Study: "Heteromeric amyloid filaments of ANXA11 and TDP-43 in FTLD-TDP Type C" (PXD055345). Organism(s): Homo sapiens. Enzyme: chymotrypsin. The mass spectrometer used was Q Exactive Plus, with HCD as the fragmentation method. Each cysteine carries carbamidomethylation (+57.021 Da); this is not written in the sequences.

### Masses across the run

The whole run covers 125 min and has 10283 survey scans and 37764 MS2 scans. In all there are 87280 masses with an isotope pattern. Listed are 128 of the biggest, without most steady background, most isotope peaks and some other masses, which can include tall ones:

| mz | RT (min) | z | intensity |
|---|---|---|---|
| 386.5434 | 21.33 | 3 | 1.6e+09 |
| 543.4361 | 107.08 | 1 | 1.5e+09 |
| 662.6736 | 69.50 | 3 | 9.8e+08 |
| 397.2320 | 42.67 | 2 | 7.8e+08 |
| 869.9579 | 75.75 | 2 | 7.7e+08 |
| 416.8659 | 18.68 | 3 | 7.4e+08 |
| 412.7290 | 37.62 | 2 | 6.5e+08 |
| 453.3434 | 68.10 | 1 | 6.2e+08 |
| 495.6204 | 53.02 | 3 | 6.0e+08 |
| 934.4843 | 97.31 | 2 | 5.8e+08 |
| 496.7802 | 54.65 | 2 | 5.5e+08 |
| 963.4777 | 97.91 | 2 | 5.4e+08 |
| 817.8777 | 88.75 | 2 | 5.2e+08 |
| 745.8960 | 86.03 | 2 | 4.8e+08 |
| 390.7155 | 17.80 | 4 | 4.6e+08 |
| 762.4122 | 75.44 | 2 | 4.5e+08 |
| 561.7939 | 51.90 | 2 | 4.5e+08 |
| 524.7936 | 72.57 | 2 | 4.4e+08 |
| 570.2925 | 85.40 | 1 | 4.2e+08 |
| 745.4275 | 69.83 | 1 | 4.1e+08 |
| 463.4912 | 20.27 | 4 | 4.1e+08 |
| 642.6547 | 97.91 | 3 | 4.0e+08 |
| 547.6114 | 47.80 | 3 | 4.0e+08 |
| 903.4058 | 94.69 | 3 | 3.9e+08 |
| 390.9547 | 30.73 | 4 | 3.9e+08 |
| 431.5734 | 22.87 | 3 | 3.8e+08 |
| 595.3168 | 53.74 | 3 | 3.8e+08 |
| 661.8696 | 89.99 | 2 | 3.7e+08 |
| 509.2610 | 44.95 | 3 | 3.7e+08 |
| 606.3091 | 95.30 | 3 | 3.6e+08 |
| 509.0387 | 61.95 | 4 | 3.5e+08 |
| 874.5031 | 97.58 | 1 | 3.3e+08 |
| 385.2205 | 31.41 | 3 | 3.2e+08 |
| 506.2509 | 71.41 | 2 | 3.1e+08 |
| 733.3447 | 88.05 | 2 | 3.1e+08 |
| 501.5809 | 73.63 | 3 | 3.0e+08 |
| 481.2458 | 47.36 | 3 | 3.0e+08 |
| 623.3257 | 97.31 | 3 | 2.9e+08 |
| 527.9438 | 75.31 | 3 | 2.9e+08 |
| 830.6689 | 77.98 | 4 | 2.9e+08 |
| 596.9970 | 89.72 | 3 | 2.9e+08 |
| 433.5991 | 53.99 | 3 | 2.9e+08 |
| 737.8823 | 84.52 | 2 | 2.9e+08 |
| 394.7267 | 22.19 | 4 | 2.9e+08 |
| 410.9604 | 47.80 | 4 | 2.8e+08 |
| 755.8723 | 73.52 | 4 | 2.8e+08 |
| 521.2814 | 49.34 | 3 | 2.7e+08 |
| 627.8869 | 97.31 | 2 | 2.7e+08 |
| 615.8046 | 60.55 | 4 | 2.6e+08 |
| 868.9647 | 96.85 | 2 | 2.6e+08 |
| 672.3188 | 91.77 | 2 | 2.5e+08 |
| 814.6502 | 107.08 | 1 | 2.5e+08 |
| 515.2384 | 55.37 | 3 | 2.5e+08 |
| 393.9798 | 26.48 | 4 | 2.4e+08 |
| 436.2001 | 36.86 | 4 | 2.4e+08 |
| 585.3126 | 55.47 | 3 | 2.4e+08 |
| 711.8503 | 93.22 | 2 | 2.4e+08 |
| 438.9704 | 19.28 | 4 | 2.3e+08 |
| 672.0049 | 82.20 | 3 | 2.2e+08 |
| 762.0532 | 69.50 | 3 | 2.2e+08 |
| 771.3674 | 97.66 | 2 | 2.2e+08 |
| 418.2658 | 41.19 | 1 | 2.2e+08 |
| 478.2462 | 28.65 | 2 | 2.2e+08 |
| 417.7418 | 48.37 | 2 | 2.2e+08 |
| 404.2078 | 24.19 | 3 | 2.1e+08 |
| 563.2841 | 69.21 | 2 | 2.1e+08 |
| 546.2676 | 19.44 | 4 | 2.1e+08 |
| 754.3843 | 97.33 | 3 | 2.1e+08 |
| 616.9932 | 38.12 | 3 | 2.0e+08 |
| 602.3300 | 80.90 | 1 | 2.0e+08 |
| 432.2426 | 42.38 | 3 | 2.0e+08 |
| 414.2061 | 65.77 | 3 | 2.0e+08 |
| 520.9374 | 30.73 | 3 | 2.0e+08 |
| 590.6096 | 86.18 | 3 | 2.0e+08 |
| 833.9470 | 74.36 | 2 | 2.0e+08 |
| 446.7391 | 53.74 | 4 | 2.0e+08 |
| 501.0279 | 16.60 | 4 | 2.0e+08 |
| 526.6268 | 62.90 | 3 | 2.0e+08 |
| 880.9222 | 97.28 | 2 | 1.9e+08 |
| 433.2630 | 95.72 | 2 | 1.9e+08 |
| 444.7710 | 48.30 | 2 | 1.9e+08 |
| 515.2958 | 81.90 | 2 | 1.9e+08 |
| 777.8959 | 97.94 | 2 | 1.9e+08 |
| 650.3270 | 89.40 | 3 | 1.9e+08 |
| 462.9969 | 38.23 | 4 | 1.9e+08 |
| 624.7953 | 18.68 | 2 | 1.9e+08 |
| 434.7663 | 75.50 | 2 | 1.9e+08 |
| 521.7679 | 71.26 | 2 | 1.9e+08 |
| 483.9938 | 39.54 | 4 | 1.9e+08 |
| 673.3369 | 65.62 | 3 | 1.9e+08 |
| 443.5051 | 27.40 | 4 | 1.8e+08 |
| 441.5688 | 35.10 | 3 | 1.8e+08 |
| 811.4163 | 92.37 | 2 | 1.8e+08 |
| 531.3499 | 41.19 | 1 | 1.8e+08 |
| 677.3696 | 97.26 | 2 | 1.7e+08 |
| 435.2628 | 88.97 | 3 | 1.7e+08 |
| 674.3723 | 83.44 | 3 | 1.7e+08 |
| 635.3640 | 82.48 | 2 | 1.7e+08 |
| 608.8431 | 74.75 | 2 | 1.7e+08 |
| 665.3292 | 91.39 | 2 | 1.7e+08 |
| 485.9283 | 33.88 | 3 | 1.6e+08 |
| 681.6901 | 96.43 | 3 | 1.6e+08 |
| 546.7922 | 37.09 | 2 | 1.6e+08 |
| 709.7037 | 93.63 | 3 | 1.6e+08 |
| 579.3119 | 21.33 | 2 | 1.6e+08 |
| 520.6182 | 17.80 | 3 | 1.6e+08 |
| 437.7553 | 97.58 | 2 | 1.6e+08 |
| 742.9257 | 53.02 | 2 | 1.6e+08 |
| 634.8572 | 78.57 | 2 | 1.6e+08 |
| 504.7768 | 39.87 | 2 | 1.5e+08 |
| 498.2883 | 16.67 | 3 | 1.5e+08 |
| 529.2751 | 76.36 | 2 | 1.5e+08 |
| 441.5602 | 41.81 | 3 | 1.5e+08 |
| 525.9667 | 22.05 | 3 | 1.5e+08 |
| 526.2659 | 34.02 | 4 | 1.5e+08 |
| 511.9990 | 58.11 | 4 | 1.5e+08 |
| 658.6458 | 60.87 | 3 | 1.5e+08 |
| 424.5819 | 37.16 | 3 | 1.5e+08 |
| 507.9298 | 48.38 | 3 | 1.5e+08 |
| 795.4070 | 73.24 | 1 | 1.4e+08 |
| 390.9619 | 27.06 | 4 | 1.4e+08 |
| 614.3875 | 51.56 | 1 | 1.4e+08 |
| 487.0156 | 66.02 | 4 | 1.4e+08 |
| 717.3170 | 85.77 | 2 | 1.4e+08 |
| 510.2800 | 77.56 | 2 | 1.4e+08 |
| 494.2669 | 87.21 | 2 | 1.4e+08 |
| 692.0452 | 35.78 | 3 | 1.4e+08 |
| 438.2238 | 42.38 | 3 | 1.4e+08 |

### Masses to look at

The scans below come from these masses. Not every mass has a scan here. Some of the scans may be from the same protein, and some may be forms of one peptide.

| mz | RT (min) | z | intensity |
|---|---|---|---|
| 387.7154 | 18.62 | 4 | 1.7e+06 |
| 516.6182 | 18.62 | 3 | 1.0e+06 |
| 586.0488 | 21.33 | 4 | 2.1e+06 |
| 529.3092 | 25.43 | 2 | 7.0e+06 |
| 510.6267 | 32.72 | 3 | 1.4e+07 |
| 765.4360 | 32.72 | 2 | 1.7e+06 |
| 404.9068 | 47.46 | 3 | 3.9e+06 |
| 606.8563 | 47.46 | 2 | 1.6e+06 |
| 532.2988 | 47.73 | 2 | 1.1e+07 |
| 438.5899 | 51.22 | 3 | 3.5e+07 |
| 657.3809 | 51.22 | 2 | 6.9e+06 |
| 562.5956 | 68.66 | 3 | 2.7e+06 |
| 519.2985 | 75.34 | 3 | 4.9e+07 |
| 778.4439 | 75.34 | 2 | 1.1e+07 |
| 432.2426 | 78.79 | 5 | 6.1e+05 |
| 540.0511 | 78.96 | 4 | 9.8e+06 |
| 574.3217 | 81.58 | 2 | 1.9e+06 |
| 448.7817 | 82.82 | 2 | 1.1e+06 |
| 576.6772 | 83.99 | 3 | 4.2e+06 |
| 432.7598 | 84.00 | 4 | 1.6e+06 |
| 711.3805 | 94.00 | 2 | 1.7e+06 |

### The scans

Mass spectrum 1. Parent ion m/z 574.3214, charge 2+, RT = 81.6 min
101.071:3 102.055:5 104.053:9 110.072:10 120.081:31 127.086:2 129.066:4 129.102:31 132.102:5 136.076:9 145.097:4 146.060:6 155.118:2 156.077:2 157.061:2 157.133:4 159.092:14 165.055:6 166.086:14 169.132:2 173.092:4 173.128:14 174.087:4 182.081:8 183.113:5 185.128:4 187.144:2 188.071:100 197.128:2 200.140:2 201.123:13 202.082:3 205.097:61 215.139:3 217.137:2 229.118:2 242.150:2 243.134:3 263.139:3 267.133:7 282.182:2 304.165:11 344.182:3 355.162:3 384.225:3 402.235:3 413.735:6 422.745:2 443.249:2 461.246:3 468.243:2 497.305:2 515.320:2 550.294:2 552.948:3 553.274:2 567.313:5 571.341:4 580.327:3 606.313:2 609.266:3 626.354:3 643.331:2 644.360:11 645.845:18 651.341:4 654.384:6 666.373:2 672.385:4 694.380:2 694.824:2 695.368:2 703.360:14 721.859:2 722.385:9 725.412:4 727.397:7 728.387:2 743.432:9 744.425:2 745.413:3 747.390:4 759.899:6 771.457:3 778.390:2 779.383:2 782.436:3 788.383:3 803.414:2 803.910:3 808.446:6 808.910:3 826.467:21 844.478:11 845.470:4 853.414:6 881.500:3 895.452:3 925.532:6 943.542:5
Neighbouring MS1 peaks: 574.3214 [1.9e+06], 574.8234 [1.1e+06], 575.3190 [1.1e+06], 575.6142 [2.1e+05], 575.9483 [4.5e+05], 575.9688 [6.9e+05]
Suggested sequence: ATKTLEVTVW (confidence 99%)
From: Double C2-like domain-containing protein alpha (DOC2A, Q14183)
Annotation:
205.097 y1
304.165 y2
173.092 b2
402.235 b4
515.320 b5
644.360 b6
743.432 b7
844.478 b8
422.745 b8²⁺
943.542 b9
384.225 b4-H2O
497.305 b5-H2O
626.354 b6-H2O
725.412 b7-H2O
826.467 b8-H2O
413.735 b8-H2O²⁺
925.532 b9-H2O
145.097 a2
344.182 internal TLE
443.249 internal TLEV
102.055 imm E
159.092 imm W

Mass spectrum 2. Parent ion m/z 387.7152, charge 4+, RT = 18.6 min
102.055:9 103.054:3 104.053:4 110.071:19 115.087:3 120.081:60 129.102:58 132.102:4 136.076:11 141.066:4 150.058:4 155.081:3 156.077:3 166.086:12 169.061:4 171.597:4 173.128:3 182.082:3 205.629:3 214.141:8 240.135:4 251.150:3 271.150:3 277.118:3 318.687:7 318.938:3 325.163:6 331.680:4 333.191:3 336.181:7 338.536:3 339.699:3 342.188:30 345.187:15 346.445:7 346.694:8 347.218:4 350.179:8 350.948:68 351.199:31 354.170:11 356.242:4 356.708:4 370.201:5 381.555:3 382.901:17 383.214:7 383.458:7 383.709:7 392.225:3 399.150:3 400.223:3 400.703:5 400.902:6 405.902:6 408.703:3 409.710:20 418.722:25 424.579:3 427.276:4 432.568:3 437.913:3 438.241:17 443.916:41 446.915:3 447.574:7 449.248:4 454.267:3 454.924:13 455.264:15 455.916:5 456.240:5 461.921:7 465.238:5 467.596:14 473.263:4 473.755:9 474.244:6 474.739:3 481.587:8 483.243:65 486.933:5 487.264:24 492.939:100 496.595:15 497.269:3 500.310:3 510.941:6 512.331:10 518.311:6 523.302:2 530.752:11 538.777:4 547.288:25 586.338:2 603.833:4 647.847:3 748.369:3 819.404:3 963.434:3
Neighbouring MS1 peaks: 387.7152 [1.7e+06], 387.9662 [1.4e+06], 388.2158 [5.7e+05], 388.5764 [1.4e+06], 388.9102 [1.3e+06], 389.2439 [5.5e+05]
Suggested sequence: ANRIKEAARRSEF (confidence 99%)
From: Optic atrophy 3 protein (OPA3, Q9H6K4)
Annotation:
166.086 y1
418.722 y7²⁺
483.243 y8²⁺
547.288 y9²⁺
603.833 y10²⁺
454.924 y11³⁺
492.939 y12³⁺
342.188 b3
171.597 b3²⁺
356.708 b6²⁺
392.225 b7²⁺
277.118 y2-H2O
748.369 y6-NH3
819.404 y7-NH3
538.777 y9-NH3²⁺
169.061 b2-NH3
325.163 b3-NH3
438.241 b4-NH3
383.709 b7-NH3²⁺
383.214 precursor-H2O⁴⁺
383.458 precursor-NH3⁴⁺
271.150 internal NR
512.331 internal NRIK
102.055 imm E
120.081 imm F

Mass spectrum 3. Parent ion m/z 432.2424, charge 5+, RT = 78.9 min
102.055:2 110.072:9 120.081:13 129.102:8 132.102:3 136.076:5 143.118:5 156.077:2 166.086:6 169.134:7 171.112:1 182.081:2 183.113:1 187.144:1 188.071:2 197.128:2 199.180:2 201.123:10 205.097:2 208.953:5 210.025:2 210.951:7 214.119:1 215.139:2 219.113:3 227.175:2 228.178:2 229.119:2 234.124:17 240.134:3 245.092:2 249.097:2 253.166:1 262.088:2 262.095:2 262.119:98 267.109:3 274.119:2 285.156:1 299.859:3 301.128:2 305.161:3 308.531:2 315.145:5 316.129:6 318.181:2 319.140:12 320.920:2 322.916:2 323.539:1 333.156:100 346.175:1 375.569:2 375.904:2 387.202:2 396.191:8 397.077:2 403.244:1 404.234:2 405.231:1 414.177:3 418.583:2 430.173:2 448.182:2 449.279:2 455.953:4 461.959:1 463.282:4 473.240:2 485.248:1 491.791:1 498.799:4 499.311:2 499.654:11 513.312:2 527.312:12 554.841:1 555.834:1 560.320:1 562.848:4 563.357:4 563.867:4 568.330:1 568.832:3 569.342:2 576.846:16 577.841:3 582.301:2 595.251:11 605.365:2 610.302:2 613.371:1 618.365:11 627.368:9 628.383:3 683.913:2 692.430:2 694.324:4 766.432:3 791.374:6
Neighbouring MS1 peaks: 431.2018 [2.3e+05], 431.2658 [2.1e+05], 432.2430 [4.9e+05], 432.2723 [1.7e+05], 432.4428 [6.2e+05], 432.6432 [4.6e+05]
Suggested sequence: IRAKKDNVAGVTLPVFEHY (confidence 99%)
From: V-type proton ATPase subunit D (ATP6V1D, Q9Y5K8)
Annotation:
182.081 y1
319.140 y2
448.182 y3
595.251 y4
694.324 y5
791.374 y6
396.191 y6²⁺
463.282 b8²⁺
498.799 b9²⁺
527.312 b10²⁺
576.846 b11²⁺
627.368 b12²⁺
418.583 b12³⁺
683.913 b13²⁺
301.128 y2-H2O
430.173 y3-H2O
253.166 b2-NH3
405.231 b7-NH3²⁺
568.330 b11-NH3²⁺
618.365 b12-H2O²⁺
285.156 internal NVA
414.177 internal FEH
473.240 internal PVFE
610.302 internal PVFEH
102.055 imm E
110.072 imm H
120.081 imm F
136.076 imm Y

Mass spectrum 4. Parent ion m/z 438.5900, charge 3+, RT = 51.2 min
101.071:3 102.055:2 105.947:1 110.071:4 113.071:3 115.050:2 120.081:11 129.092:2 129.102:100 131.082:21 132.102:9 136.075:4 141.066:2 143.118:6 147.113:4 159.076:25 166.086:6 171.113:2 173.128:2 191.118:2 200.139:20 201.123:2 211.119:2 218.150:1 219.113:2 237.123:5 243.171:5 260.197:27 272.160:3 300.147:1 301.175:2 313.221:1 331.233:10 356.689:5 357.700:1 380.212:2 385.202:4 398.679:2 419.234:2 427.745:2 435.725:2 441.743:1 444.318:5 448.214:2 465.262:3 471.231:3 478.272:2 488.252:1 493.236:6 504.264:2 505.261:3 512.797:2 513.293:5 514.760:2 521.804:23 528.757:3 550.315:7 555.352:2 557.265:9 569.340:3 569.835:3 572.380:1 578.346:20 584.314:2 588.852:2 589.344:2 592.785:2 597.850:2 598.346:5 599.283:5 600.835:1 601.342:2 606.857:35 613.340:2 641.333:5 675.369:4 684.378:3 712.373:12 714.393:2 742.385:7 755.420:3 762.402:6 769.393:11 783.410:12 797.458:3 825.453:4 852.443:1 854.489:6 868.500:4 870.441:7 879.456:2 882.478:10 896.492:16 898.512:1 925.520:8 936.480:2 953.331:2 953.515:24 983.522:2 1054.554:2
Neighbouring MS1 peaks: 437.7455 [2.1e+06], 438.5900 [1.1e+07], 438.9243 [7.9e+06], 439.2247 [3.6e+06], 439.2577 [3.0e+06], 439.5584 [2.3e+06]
Suggested sequence: TGLARGGEQLAKL (confidence 99%)
From: V-type proton ATPase subunit D (ATP6V1D, Q9Y5K8)
Annotation:
132.102 y1
260.197 y2
331.233 y3
444.318 y4
572.380 y5
521.804 y10²⁺
578.346 y11²⁺
606.857 y12²⁺
159.076 b2
272.160 b3
613.340 b7
742.385 b8
870.441 b9
435.725 b9²⁺
983.522 b10
1054.554 b11
243.171 y2-NH3
313.221 y3-H2O
555.352 y5-NH3
797.458 y8-H2O
512.797 y10-H2O²⁺
513.293 y10-NH3²⁺
569.340 y11-H2O²⁺
569.835 y11-NH3²⁺
597.850 y12-H2O²⁺
598.346 y12-NH3²⁺
141.066 b2-H2O
131.082 a2
714.393 a8
101.071 imm Q
102.055 imm E

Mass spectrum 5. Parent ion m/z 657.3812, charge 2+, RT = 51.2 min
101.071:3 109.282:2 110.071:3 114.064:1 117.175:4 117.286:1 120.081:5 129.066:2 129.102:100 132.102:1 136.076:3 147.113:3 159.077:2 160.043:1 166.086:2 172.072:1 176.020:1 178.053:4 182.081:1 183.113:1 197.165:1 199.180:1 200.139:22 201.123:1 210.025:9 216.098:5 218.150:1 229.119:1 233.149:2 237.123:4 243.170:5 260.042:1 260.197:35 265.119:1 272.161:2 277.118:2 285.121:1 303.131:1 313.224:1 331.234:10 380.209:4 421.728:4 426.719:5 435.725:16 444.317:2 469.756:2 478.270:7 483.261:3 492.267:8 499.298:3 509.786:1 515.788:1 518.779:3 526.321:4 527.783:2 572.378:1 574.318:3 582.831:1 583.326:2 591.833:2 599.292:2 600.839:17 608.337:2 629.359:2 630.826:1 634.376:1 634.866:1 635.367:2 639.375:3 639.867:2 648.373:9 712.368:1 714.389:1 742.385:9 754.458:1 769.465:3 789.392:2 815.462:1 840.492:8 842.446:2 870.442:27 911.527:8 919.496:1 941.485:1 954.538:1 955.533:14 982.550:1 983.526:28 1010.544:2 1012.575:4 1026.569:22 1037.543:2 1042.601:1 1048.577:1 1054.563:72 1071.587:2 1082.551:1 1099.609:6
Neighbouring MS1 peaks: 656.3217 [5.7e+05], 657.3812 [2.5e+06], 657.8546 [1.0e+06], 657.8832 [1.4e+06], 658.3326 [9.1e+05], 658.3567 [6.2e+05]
Same neutral mass as scan 4, at another charge and at about the same time. Recurring here: that scan's b9²⁺, b10, b11, y1, y2, y3, y4 and y5.
Suggested sequence: TGLARGGEQLAKL (confidence 99%)
From: V-type proton ATPase subunit D (ATP6V1D, Q9Y5K8)
Annotation:
132.102 y1
260.197 y2
331.234 y3
444.317 y4
572.378 y5
815.462 y8
1042.601 y10
159.077 b2
272.161 b3
499.298 b5
742.385 b8
870.442 b9
435.725 b9²⁺
983.526 b10
492.267 b10²⁺
1054.563 b11
527.783 b11²⁺
591.833 b12²⁺
243.170 y2-NH3
313.224 y3-H2O
954.538 y9-NH3
426.719 b9-H2O²⁺
483.261 b10-H2O²⁺
1037.543 b11-NH3
518.779 b11-H2O²⁺
582.831 b12-H2O²⁺
714.389 a8
842.446 a9
955.533 a10
1026.569 a11
648.373 precursor-H2O²⁺
200.139 internal AK
101.071 imm Q

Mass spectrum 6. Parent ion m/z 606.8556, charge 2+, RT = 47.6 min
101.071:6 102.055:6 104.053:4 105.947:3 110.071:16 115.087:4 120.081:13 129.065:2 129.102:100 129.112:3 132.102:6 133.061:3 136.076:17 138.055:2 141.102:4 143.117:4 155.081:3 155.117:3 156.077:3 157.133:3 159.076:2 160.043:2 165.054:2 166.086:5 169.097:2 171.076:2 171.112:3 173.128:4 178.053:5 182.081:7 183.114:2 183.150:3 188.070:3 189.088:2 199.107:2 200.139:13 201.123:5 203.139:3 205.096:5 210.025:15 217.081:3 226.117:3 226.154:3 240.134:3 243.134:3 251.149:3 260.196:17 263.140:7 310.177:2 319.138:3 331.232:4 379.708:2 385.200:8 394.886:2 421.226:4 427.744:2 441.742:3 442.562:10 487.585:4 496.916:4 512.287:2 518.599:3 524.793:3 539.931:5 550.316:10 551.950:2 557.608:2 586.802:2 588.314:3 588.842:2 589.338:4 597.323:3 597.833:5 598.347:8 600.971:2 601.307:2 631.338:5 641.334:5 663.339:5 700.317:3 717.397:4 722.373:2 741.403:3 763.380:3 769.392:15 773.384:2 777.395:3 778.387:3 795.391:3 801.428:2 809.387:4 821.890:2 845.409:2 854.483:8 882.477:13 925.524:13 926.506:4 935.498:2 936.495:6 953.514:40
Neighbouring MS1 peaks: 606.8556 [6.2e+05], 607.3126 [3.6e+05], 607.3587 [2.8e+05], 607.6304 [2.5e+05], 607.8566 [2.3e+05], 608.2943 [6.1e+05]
Relative to scan 5, the neutral mass is about 101.05 Da lighter. Shared peaks include that scan's y1, y2 and y3. Shifted by that mass, divided by the ion's charge: that scan's b3 to 171.112 (b2 here), b8 to 641.334 (b7 here), b9 to 769.392 (b8 here), b9²⁺ to 385.200 (b8²⁺ here), b10 to 882.477 (b9 here).
Suggested sequence: GLARGGEQLAKL (confidence 99%)
From: V-type proton ATPase subunit D (ATP6V1D, Q9Y5K8)
Annotation:
132.102 y1
260.196 y2
331.232 y3
171.112 b2
512.287 b6
641.334 b7
769.392 b8
385.200 b8²⁺
882.477 b9
441.742 b9²⁺
953.514 b10
935.498 b10-H2O
936.495 b10-NH3
143.117 a2
741.403 a8
854.483 a9
925.524 a10
598.347 precursor-NH3²⁺
101.071 imm Q
102.055 imm E
129.112 imm R

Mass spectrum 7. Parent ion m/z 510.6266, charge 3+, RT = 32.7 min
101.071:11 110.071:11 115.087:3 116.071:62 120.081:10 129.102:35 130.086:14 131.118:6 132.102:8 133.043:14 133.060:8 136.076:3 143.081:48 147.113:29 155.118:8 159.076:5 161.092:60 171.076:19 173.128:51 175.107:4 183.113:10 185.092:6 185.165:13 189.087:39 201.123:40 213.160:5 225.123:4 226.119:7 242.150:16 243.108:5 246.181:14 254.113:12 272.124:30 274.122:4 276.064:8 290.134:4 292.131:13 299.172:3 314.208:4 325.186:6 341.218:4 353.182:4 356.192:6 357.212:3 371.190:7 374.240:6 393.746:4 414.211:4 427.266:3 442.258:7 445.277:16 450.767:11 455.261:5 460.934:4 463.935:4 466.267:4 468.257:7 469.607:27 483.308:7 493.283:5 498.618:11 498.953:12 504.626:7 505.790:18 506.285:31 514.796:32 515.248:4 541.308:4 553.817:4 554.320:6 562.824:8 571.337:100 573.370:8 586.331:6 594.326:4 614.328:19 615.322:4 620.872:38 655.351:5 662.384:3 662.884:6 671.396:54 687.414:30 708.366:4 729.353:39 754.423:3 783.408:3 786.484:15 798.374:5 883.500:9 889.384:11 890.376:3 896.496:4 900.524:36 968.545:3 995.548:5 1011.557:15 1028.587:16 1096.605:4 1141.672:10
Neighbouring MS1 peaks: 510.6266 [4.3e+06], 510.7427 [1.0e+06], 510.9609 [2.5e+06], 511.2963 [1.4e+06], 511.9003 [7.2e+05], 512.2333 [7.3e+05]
Suggested sequence: STTVIQNVNKAQVK (confidence 99%)
From: V-type proton ATPase subunit D (ATP6V1D, Q9Y5K8)
Annotation:
147.113 y1
246.181 y2
374.240 y3
445.277 y4
573.370 y5
687.414 y6
786.484 y7
393.746 y7²⁺
900.524 y8
450.767 y8²⁺
1028.587 y9
514.796 y9²⁺
1141.672 y10
571.337 y10²⁺
620.872 y11²⁺
671.396 y12²⁺
189.087 b2
290.134 b3
129.102 y1-H2O
130.086 y1-NH3
357.212 y3-NH3
427.266 y4-H2O
883.500 y8-NH3
442.258 y8-NH3²⁺
1011.557 y9-NH3
506.285 y9-NH3²⁺
562.824 y10-NH3²⁺
662.384 y12-H2O²⁺
662.884 y12-NH3²⁺
171.076 b2-H2O
272.124 b3-H2O
371.190 b4-H2O
161.092 a2
504.626 precursor-H2O³⁺
173.128 internal TV-CO
183.113 internal TV-H2O
185.165 internal VI-CO
201.123 internal TV
213.160 internal VI
242.150 internal IQ
243.108 internal QN
299.172 internal AQV
314.208 internal TVI
341.218 internal VIQ
356.192 internal IQN
455.261 internal VIQN
101.071 imm Q

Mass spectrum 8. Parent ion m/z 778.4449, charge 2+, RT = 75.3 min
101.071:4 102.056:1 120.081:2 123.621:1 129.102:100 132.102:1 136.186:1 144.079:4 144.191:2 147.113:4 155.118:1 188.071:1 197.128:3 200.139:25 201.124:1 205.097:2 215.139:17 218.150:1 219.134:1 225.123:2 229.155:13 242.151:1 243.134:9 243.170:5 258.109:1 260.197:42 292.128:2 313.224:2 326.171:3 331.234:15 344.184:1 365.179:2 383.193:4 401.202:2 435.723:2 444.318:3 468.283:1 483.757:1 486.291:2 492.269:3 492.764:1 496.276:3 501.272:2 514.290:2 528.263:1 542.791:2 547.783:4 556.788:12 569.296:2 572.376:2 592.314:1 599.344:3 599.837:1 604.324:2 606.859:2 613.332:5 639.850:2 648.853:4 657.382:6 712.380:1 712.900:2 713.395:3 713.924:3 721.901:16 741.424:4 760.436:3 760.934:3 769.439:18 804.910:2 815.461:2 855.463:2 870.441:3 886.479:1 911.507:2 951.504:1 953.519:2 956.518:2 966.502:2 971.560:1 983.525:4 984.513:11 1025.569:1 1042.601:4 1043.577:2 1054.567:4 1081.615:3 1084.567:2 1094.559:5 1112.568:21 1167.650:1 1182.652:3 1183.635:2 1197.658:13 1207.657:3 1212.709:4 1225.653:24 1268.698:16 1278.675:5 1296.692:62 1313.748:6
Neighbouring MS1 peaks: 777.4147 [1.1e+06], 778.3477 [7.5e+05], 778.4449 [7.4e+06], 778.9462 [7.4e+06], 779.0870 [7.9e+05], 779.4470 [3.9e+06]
Compared with scan 4, this peptide measures about 242.13 Da heavier. The peaks in common include that scan's y1, y2, y3, y4, y5 and y12²⁺. Shifted by that mass: that scan's b2 to 401.202 (b4 here), b3 to 514.290 (b5 here), b7 to 855.463 (b9 here), b8 to 984.513 (b10 here), b9 to 1112.568 (b11 here).
Suggested sequence: ELTGLARGGEQLAKL (confidence 99%)
From: V-type proton ATPase subunit D (ATP6V1D, Q9Y5K8)
Annotation:
132.102 y1
260.197 y2
331.234 y3
444.318 y4
572.376 y5
815.461 y8
971.560 y9
486.291 y9²⁺
1042.601 y10
1212.709 y12
606.859 y12²⁺
1313.748 y13
657.382 y13²⁺
713.924 y14²⁺
243.134 b2
344.184 b3
401.202 b4
514.290 b5
741.424 b7
855.463 b9
984.513 b10
492.764 b10²⁺
1112.568 b11
556.788 b11²⁺
1225.653 b12
613.332 b12²⁺
1296.692 b13
648.853 b13²⁺
712.900 b14²⁺
243.170 y2-NH3
313.224 y3-H2O
1025.569 y10-NH3
225.123 b2-H2O
326.171 b3-H2O
383.193 b4-H2O
496.276 b5-H2O
966.502 b10-H2O
483.757 b10-H2O²⁺
1094.559 b11-H2O
547.783 b11-H2O²⁺
1207.657 b12-H2O
604.324 b12-H2O²⁺
1278.675 b13-H2O
639.850 b13-H2O²⁺
102.056 a1
215.139 a2
956.518 a10
1197.658 a12
1268.698 a13
769.439 precursor-H2O²⁺
200.139 internal AK
242.151 internal QL
258.109 internal EQ
101.071 imm Q
713.395 b14²⁺ isotope

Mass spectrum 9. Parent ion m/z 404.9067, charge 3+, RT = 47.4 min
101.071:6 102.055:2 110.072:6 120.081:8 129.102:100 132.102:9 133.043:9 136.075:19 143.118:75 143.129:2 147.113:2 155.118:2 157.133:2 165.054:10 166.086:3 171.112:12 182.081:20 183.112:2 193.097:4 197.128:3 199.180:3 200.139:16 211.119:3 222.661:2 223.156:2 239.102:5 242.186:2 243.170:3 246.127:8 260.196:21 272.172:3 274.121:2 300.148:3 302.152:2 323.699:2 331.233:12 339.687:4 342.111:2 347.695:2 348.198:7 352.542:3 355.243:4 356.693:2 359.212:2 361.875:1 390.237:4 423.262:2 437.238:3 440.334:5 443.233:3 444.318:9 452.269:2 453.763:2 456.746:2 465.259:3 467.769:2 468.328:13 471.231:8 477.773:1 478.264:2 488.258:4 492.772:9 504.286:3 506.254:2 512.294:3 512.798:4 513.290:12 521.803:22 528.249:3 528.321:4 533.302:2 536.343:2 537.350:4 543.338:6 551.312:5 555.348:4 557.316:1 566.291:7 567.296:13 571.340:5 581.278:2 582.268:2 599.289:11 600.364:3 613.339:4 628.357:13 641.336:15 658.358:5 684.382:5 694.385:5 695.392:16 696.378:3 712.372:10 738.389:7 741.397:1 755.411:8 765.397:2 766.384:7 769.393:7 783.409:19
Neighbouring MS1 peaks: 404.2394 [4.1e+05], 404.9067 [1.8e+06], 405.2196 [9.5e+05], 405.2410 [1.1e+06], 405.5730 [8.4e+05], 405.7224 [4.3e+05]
The same neutral mass as scan 6, in a different charge state and at about the same time. Shared peaks include scan 6's b2, b6, b7, b8, y1, y2 and y3.
Suggested sequence: GLARGGEQLAKL (confidence 99%)
From: V-type proton ATPase subunit D (ATP6V1D, Q9Y5K8)
Annotation:
132.102 y1
260.196 y2
331.233 y3
444.318 y4
222.661 y4²⁺
521.803 y10²⁺
171.112 b2
512.294 b6
641.336 b7
769.393 b8
242.186 y2-H2O
243.170 y2-NH3
555.348 y5-NH3
477.773 y9-NH3²⁺
512.798 y10-H2O²⁺
513.290 y10-NH3²⁺
143.118 a2
613.339 a7
741.397 a8
101.071 imm Q
102.055 imm E

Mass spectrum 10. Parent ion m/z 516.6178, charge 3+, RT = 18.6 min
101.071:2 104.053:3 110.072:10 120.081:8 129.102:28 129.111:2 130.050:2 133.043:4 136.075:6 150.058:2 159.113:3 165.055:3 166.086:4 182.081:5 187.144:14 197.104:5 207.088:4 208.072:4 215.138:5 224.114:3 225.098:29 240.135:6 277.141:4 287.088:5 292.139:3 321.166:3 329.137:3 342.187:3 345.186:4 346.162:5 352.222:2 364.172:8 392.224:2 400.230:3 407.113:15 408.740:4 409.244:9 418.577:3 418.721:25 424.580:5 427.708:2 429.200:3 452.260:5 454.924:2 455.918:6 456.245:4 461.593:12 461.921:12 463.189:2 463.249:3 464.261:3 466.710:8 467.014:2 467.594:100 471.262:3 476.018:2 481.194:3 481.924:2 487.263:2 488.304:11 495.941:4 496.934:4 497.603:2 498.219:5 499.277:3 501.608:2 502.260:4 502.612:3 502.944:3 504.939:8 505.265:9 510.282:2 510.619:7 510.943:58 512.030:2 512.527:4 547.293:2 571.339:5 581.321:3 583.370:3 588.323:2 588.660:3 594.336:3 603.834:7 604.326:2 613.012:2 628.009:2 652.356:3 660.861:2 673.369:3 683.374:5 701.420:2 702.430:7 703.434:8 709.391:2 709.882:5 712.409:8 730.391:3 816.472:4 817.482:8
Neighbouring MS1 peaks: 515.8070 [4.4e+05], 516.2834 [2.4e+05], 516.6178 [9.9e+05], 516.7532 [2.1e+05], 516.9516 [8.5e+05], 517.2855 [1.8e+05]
Same neutral mass as scan 2, in a different charge state and at about the same time. Recurring here: that scan's b3, b7²⁺, y1, y7²⁺, y9²⁺, y10²⁺ and y11³⁺.
Suggested sequence: ANRIKEAARRSEF (confidence 95%)
From: Optic atrophy 3 protein (OPA3, Q9H6K4)
Annotation:
166.086 y1
418.721 y7²⁺
547.293 y9²⁺
603.834 y10²⁺
454.924 y11³⁺
342.187 b3
583.370 b5
712.409 b6
392.224 b7²⁺
673.369 y11-NH3²⁺
730.391 y12-NH3²⁺
683.374 b12-NH3²⁺
510.619 precursor-H2O³⁺
510.943 precursor-NH3³⁺
120.081 imm F

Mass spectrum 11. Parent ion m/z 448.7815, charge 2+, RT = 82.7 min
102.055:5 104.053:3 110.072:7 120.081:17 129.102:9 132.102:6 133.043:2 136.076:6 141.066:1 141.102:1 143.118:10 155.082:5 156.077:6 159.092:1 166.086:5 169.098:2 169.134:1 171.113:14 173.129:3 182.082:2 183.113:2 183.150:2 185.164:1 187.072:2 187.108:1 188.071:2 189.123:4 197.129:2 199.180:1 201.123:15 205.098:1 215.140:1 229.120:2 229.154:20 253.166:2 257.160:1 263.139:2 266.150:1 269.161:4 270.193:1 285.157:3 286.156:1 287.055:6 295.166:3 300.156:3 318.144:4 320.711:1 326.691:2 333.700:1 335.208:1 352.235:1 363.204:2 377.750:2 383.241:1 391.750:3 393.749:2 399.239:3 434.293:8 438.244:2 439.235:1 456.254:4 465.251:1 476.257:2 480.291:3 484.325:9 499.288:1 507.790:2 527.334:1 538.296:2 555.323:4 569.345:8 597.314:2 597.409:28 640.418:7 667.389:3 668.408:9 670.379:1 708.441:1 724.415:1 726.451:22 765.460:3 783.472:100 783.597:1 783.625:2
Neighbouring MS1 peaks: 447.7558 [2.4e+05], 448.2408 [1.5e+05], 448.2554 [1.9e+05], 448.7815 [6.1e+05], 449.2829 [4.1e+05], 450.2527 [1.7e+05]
Suggested sequence: IGEIRVPL (confidence 99%)
From: Double C2-like domain-containing protein alpha (DOC2A, Q14183)
Annotation:
132.102 y1
229.154 y2
484.325 y4
597.409 y5
726.451 y6
783.472 y7
171.113 b2
300.156 b3
569.345 b5
668.408 b6
765.460 b7
708.441 y6-H2O
143.118 a2
640.418 a6
169.134 internal VP-CO
187.072 internal GE
197.129 internal VP
270.193 internal IR
456.254 internal GEIR
102.055 imm E

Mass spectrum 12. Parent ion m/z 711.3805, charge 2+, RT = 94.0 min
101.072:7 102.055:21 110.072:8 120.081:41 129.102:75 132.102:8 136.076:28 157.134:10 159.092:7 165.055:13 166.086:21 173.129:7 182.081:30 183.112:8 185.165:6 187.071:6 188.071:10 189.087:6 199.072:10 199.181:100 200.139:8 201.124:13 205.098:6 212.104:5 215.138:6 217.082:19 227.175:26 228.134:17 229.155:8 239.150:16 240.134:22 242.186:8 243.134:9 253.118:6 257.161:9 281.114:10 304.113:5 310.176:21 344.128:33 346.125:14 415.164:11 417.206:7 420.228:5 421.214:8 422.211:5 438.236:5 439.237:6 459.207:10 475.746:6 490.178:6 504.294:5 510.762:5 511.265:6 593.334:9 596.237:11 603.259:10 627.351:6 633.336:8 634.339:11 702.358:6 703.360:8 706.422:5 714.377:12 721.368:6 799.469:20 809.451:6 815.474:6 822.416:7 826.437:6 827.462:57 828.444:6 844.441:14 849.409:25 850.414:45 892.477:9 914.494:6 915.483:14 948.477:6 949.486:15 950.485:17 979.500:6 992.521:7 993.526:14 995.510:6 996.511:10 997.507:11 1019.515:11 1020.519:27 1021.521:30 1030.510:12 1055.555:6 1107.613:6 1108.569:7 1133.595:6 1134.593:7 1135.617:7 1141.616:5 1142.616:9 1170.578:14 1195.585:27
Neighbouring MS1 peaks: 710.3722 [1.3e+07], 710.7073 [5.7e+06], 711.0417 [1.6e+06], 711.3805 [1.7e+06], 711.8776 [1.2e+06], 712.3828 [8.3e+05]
Suggested sequence: LISDTGELKLADF (confidence 99%)
From: Cyclin-dependent kinase 14 (CDK14, O94921)
Annotation:
166.086 y1
281.114 y2
593.334 y5
892.477 y8
993.526 y9
1195.585 y11
227.175 b2
199.181 a2
304.113 internal SDT
102.055 imm E
120.081 imm F

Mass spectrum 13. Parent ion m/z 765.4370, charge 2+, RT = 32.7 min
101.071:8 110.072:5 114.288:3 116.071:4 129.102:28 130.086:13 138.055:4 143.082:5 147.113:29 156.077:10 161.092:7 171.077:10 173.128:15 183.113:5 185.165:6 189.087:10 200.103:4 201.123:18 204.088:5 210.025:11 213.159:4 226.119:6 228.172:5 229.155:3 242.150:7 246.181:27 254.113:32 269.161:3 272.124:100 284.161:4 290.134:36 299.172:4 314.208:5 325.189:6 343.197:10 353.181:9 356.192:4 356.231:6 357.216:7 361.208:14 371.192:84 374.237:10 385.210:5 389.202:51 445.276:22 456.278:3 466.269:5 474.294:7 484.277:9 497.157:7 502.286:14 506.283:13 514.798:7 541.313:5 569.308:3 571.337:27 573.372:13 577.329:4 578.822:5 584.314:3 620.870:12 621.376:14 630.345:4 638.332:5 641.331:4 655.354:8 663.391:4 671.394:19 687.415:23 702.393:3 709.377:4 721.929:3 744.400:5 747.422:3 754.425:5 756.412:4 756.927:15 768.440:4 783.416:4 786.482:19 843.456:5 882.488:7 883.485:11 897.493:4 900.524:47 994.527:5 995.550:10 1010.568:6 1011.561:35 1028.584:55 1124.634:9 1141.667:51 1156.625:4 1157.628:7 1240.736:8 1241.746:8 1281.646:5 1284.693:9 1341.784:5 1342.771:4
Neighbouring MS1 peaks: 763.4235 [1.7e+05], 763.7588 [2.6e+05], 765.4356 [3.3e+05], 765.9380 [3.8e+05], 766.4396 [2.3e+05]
The same neutral mass as scan 7, in a different charge state and at about the same time. The peaks in common include scan 7's y7, y8, y9, y9²⁺, y10, y10²⁺, y11²⁺ and y12²⁺.
Suggested sequence: STTVIQNVNKAQVK (confidence 99%)
From: V-type proton ATPase subunit D (ATP6V1D, Q9Y5K8)
Annotation:
147.113 y1
246.181 y2
374.237 y3
445.276 y4
573.372 y5
687.415 y6
786.482 y7
900.524 y8
1028.584 y9
514.798 y9²⁺
1141.667 y10
571.337 y10²⁺
1240.736 y11
620.870 y11²⁺
1341.784 y12
671.394 y12²⁺
189.087 b2
290.134 b3
389.202 b4
502.286 b5
630.345 b6
843.456 b8
1156.625 b11
578.822 b11²⁺
1284.693 b12
129.102 y1-H2O
130.086 y1-NH3
228.172 y2-H2O
229.155 y2-NH3
356.231 y3-H2O
357.216 y3-NH3
1011.561 y9-NH3
506.283 y9-NH3²⁺
1124.634 y10-NH3
171.077 b2-H2O
272.124 b3-H2O
371.192 b4-H2O
484.277 b5-H2O
161.092 a2
361.208 a4
474.294 a5
756.927 precursor-NH3²⁺
173.128 internal TV-CO
183.113 internal TV-H2O
185.165 internal VI-CO
200.103 internal AQ
201.123 internal TV
213.159 internal VI
242.150 internal IQ
299.172 internal AQV
314.208 internal TVI
356.192 internal IQN
101.071 imm Q
621.376 y11²⁺ isotope
1241.746 y11 isotope

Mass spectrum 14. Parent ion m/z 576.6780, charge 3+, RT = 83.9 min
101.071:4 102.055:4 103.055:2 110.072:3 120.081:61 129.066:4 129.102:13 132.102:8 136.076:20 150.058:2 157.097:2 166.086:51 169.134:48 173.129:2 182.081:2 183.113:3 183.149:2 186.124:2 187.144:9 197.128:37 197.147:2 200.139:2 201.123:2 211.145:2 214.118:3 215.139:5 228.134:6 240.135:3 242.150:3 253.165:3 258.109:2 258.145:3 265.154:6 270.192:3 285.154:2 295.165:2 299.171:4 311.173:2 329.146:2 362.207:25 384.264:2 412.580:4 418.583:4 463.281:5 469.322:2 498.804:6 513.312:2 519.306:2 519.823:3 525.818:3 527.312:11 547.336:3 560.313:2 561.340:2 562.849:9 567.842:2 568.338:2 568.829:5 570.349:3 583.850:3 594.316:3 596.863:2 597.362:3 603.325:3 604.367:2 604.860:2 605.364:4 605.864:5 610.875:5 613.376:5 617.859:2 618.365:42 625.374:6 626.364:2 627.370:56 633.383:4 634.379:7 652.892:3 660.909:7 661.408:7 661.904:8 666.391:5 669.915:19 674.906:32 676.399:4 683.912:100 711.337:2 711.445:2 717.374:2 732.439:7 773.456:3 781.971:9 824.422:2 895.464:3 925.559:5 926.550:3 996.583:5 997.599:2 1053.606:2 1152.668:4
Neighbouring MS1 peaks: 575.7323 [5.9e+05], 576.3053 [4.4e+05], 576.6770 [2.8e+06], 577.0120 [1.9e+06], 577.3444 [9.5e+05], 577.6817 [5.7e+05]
Against scan 3, this peptide measures about 429.16 Da lighter. Shared peaks include that scan's b8²⁺, b9²⁺, b10²⁺, b12²⁺ and b13²⁺. Moved by the same mass: that scan's y4 to 166.086 (y1 here), y5 to 265.154 (y2 here), y6 to 362.207 (y3 here).
Suggested sequence: IRAKKDNVAGVTLPVF (confidence 99%)
From: V-type proton ATPase subunit D (ATP6V1D, Q9Y5K8)
Annotation:
166.086 y1
265.154 y2
362.207 y3
732.439 y7
270.192 b2
469.322 b4
925.559 b8
463.281 b8²⁺
996.583 b9
498.804 b9²⁺
1053.606 b10
527.312 b10²⁺
1152.668 b11
627.370 b12²⁺
683.912 b13²⁺
781.971 b15²⁺
253.165 b2-NH3
567.842 b11-H2O²⁺
568.338 b11-NH3²⁺
618.365 b12-H2O²⁺
674.906 b13-H2O²⁺
773.456 b15-NH3²⁺
101.071 internal AG-CO
129.066 internal AG
129.102 internal GV-CO
157.097 internal GV
169.134 internal PV-CO
173.129 internal VT-CO
183.113 internal VT-H2O
183.149 internal LP-CO
186.124 internal NV-CO
187.144 internal TL-CO
197.128 internal PV
200.139 internal AK
201.123 internal VT
211.145 internal LP
214.118 internal NV
215.139 internal TL
228.134 internal VAG
240.135 internal GVT-H2O
258.145 internal GVT
285.154 internal NVA
329.146 internal DNV
120.081 imm F

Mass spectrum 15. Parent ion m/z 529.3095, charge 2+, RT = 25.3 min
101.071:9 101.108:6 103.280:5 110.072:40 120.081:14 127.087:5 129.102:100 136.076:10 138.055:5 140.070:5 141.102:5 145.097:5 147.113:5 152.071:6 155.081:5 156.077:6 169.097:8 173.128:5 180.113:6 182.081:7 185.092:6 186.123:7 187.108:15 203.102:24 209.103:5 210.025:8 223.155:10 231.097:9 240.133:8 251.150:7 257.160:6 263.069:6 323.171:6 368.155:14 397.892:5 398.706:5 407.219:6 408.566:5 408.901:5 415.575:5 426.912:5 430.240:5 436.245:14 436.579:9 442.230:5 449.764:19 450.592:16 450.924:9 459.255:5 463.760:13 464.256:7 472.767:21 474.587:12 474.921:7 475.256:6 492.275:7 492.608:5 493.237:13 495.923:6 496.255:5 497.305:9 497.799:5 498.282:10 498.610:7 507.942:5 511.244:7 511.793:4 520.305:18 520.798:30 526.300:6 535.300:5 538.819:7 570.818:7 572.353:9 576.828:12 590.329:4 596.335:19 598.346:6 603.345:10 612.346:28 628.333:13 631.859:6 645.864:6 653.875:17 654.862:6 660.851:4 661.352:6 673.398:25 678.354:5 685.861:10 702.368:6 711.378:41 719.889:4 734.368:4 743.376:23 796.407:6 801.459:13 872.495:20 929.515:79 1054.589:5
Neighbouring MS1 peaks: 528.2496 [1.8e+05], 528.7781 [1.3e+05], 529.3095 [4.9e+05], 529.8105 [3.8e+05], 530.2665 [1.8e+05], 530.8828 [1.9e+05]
Suggested sequence: KGAQTGRNLL (confidence 99%)
From: V-type proton ATPase subunit D (ATP6V1D, Q9Y5K8)
Annotation:
572.353 y5
673.398 y6
801.459 y7
872.495 y8
929.515 y9
186.123 b2
257.160 b3
407.219 b8²⁺
463.760 b9²⁺
169.097 b2-NH3
240.133 b3-NH3
796.407 b8-NH3
398.706 b8-NH3²⁺
101.108 a1
520.305 precursor-H2O²⁺
520.798 precursor-NH3²⁺
101.071 imm Q

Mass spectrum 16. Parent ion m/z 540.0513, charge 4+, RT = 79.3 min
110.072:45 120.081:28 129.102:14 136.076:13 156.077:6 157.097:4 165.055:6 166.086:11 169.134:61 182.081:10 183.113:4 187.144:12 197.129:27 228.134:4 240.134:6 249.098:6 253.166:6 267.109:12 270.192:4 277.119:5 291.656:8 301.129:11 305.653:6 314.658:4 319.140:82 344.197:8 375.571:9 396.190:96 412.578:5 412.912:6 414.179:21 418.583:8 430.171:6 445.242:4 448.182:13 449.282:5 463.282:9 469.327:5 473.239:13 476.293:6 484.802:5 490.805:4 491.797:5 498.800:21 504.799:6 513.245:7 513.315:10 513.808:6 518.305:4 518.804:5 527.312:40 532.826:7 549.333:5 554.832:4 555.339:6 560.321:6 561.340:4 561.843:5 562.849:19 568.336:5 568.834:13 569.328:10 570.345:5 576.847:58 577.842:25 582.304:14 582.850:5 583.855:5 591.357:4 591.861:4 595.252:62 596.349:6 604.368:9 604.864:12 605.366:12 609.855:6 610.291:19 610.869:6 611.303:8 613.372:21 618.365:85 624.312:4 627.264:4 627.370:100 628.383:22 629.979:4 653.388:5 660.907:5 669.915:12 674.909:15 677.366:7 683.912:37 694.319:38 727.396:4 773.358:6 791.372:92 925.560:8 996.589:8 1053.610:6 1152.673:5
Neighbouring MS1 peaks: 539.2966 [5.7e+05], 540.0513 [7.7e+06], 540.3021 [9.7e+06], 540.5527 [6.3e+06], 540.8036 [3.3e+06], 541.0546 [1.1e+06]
The same neutral mass as scan 3, in a different charge state and at about the same time. Shared peaks include scan 3's b13²⁺, y1, y2, y3, y4, y5, y6 and y6²⁺.
Suggested sequence: IRAKKDNVAGVTLPVFEHY (confidence 99%)
From: V-type proton ATPase subunit D (ATP6V1D, Q9Y5K8)
Annotation:
182.081 y1
319.140 y2
448.182 y3
595.252 y4
694.319 y5
791.372 y6
396.190 y6²⁺
270.192 b2
469.327 b4
925.560 b8
463.282 b8²⁺
996.589 b9
498.800 b9²⁺
1053.610 b10
527.312 b10²⁺
576.847 b11²⁺
627.370 b12²⁺
418.583 b12³⁺
683.912 b13²⁺
301.129 y2-H2O
430.171 y3-H2O
773.358 y6-H2O
253.166 b2-NH3
518.305 b10-H2O²⁺
568.336 b11-NH3²⁺
618.365 b12-H2O²⁺
674.909 b13-H2O²⁺
129.102 internal GV-CO
157.097 internal GV
169.134 internal PV-CO
197.129 internal PV
228.134 internal VAG
249.098 internal EH-H2O
267.109 internal EH
277.119 internal FE
344.197 internal PVF
414.179 internal FEH
473.239 internal PVFE
513.245 internal VFEH
110.072 imm H
120.081 imm F
136.076 imm Y

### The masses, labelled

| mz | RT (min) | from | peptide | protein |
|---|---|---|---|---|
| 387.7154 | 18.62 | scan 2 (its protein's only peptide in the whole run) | ANRIKEAARRSEF | OPA3 (rests on one peptide) |
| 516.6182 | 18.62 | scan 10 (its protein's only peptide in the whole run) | ANRIKEAARRSEF | OPA3 (rests on one peptide) |
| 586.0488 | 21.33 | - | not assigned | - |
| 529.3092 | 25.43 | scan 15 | KGAQTGRNLL | ATP6V1D |
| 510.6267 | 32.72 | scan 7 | STTVIQNVNKAQVK | ATP6V1D |
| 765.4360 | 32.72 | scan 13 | STTVIQNVNKAQVK | ATP6V1D |
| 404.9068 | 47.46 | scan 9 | GLARGGEQLAKL | ATP6V1D |
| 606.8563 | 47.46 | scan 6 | GLARGGEQLAKL | ATP6V1D |
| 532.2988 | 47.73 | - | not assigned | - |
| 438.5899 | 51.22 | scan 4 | TGLARGGEQLAKL | ATP6V1D |
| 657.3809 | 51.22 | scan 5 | TGLARGGEQLAKL | ATP6V1D |
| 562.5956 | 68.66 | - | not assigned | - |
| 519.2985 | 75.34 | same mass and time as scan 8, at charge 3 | ELTGLARGGEQLAKL | ATP6V1D |
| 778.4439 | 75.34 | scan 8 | ELTGLARGGEQLAKL | ATP6V1D |
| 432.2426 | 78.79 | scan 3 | IRAKKDNVAGVTLPVFEHY | ATP6V1D |
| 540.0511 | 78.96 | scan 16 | IRAKKDNVAGVTLPVFEHY | ATP6V1D |
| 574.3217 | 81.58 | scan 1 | ATKTLEVTVW | DOC2A |
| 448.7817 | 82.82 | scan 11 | IGEIRVPL | DOC2A |
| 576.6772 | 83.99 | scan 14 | IRAKKDNVAGVTLPVF | ATP6V1D |
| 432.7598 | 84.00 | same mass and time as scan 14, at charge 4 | IRAKKDNVAGVTLPVF | ATP6V1D |
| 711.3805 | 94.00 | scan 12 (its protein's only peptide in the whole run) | LISDTGELKLADF | CDK14 (rests on one peptide) |

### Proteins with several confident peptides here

- Scans 1 and 11: 2 peptides of Double C2-like domain-containing protein alpha (DOC2A, Q14183). These scans cover residues 191-198 and 332-341 of its 400 residues.
- Scans 3, 4, 5, 6, 7, 8, 9, 13, 14, 15 and 16: 7 peptides of V-type proton ATPase subunit D (ATP6V1D, Q9Y5K8). These scans cover residues 24-33, 80-112 and 120-134 of its 247 residues.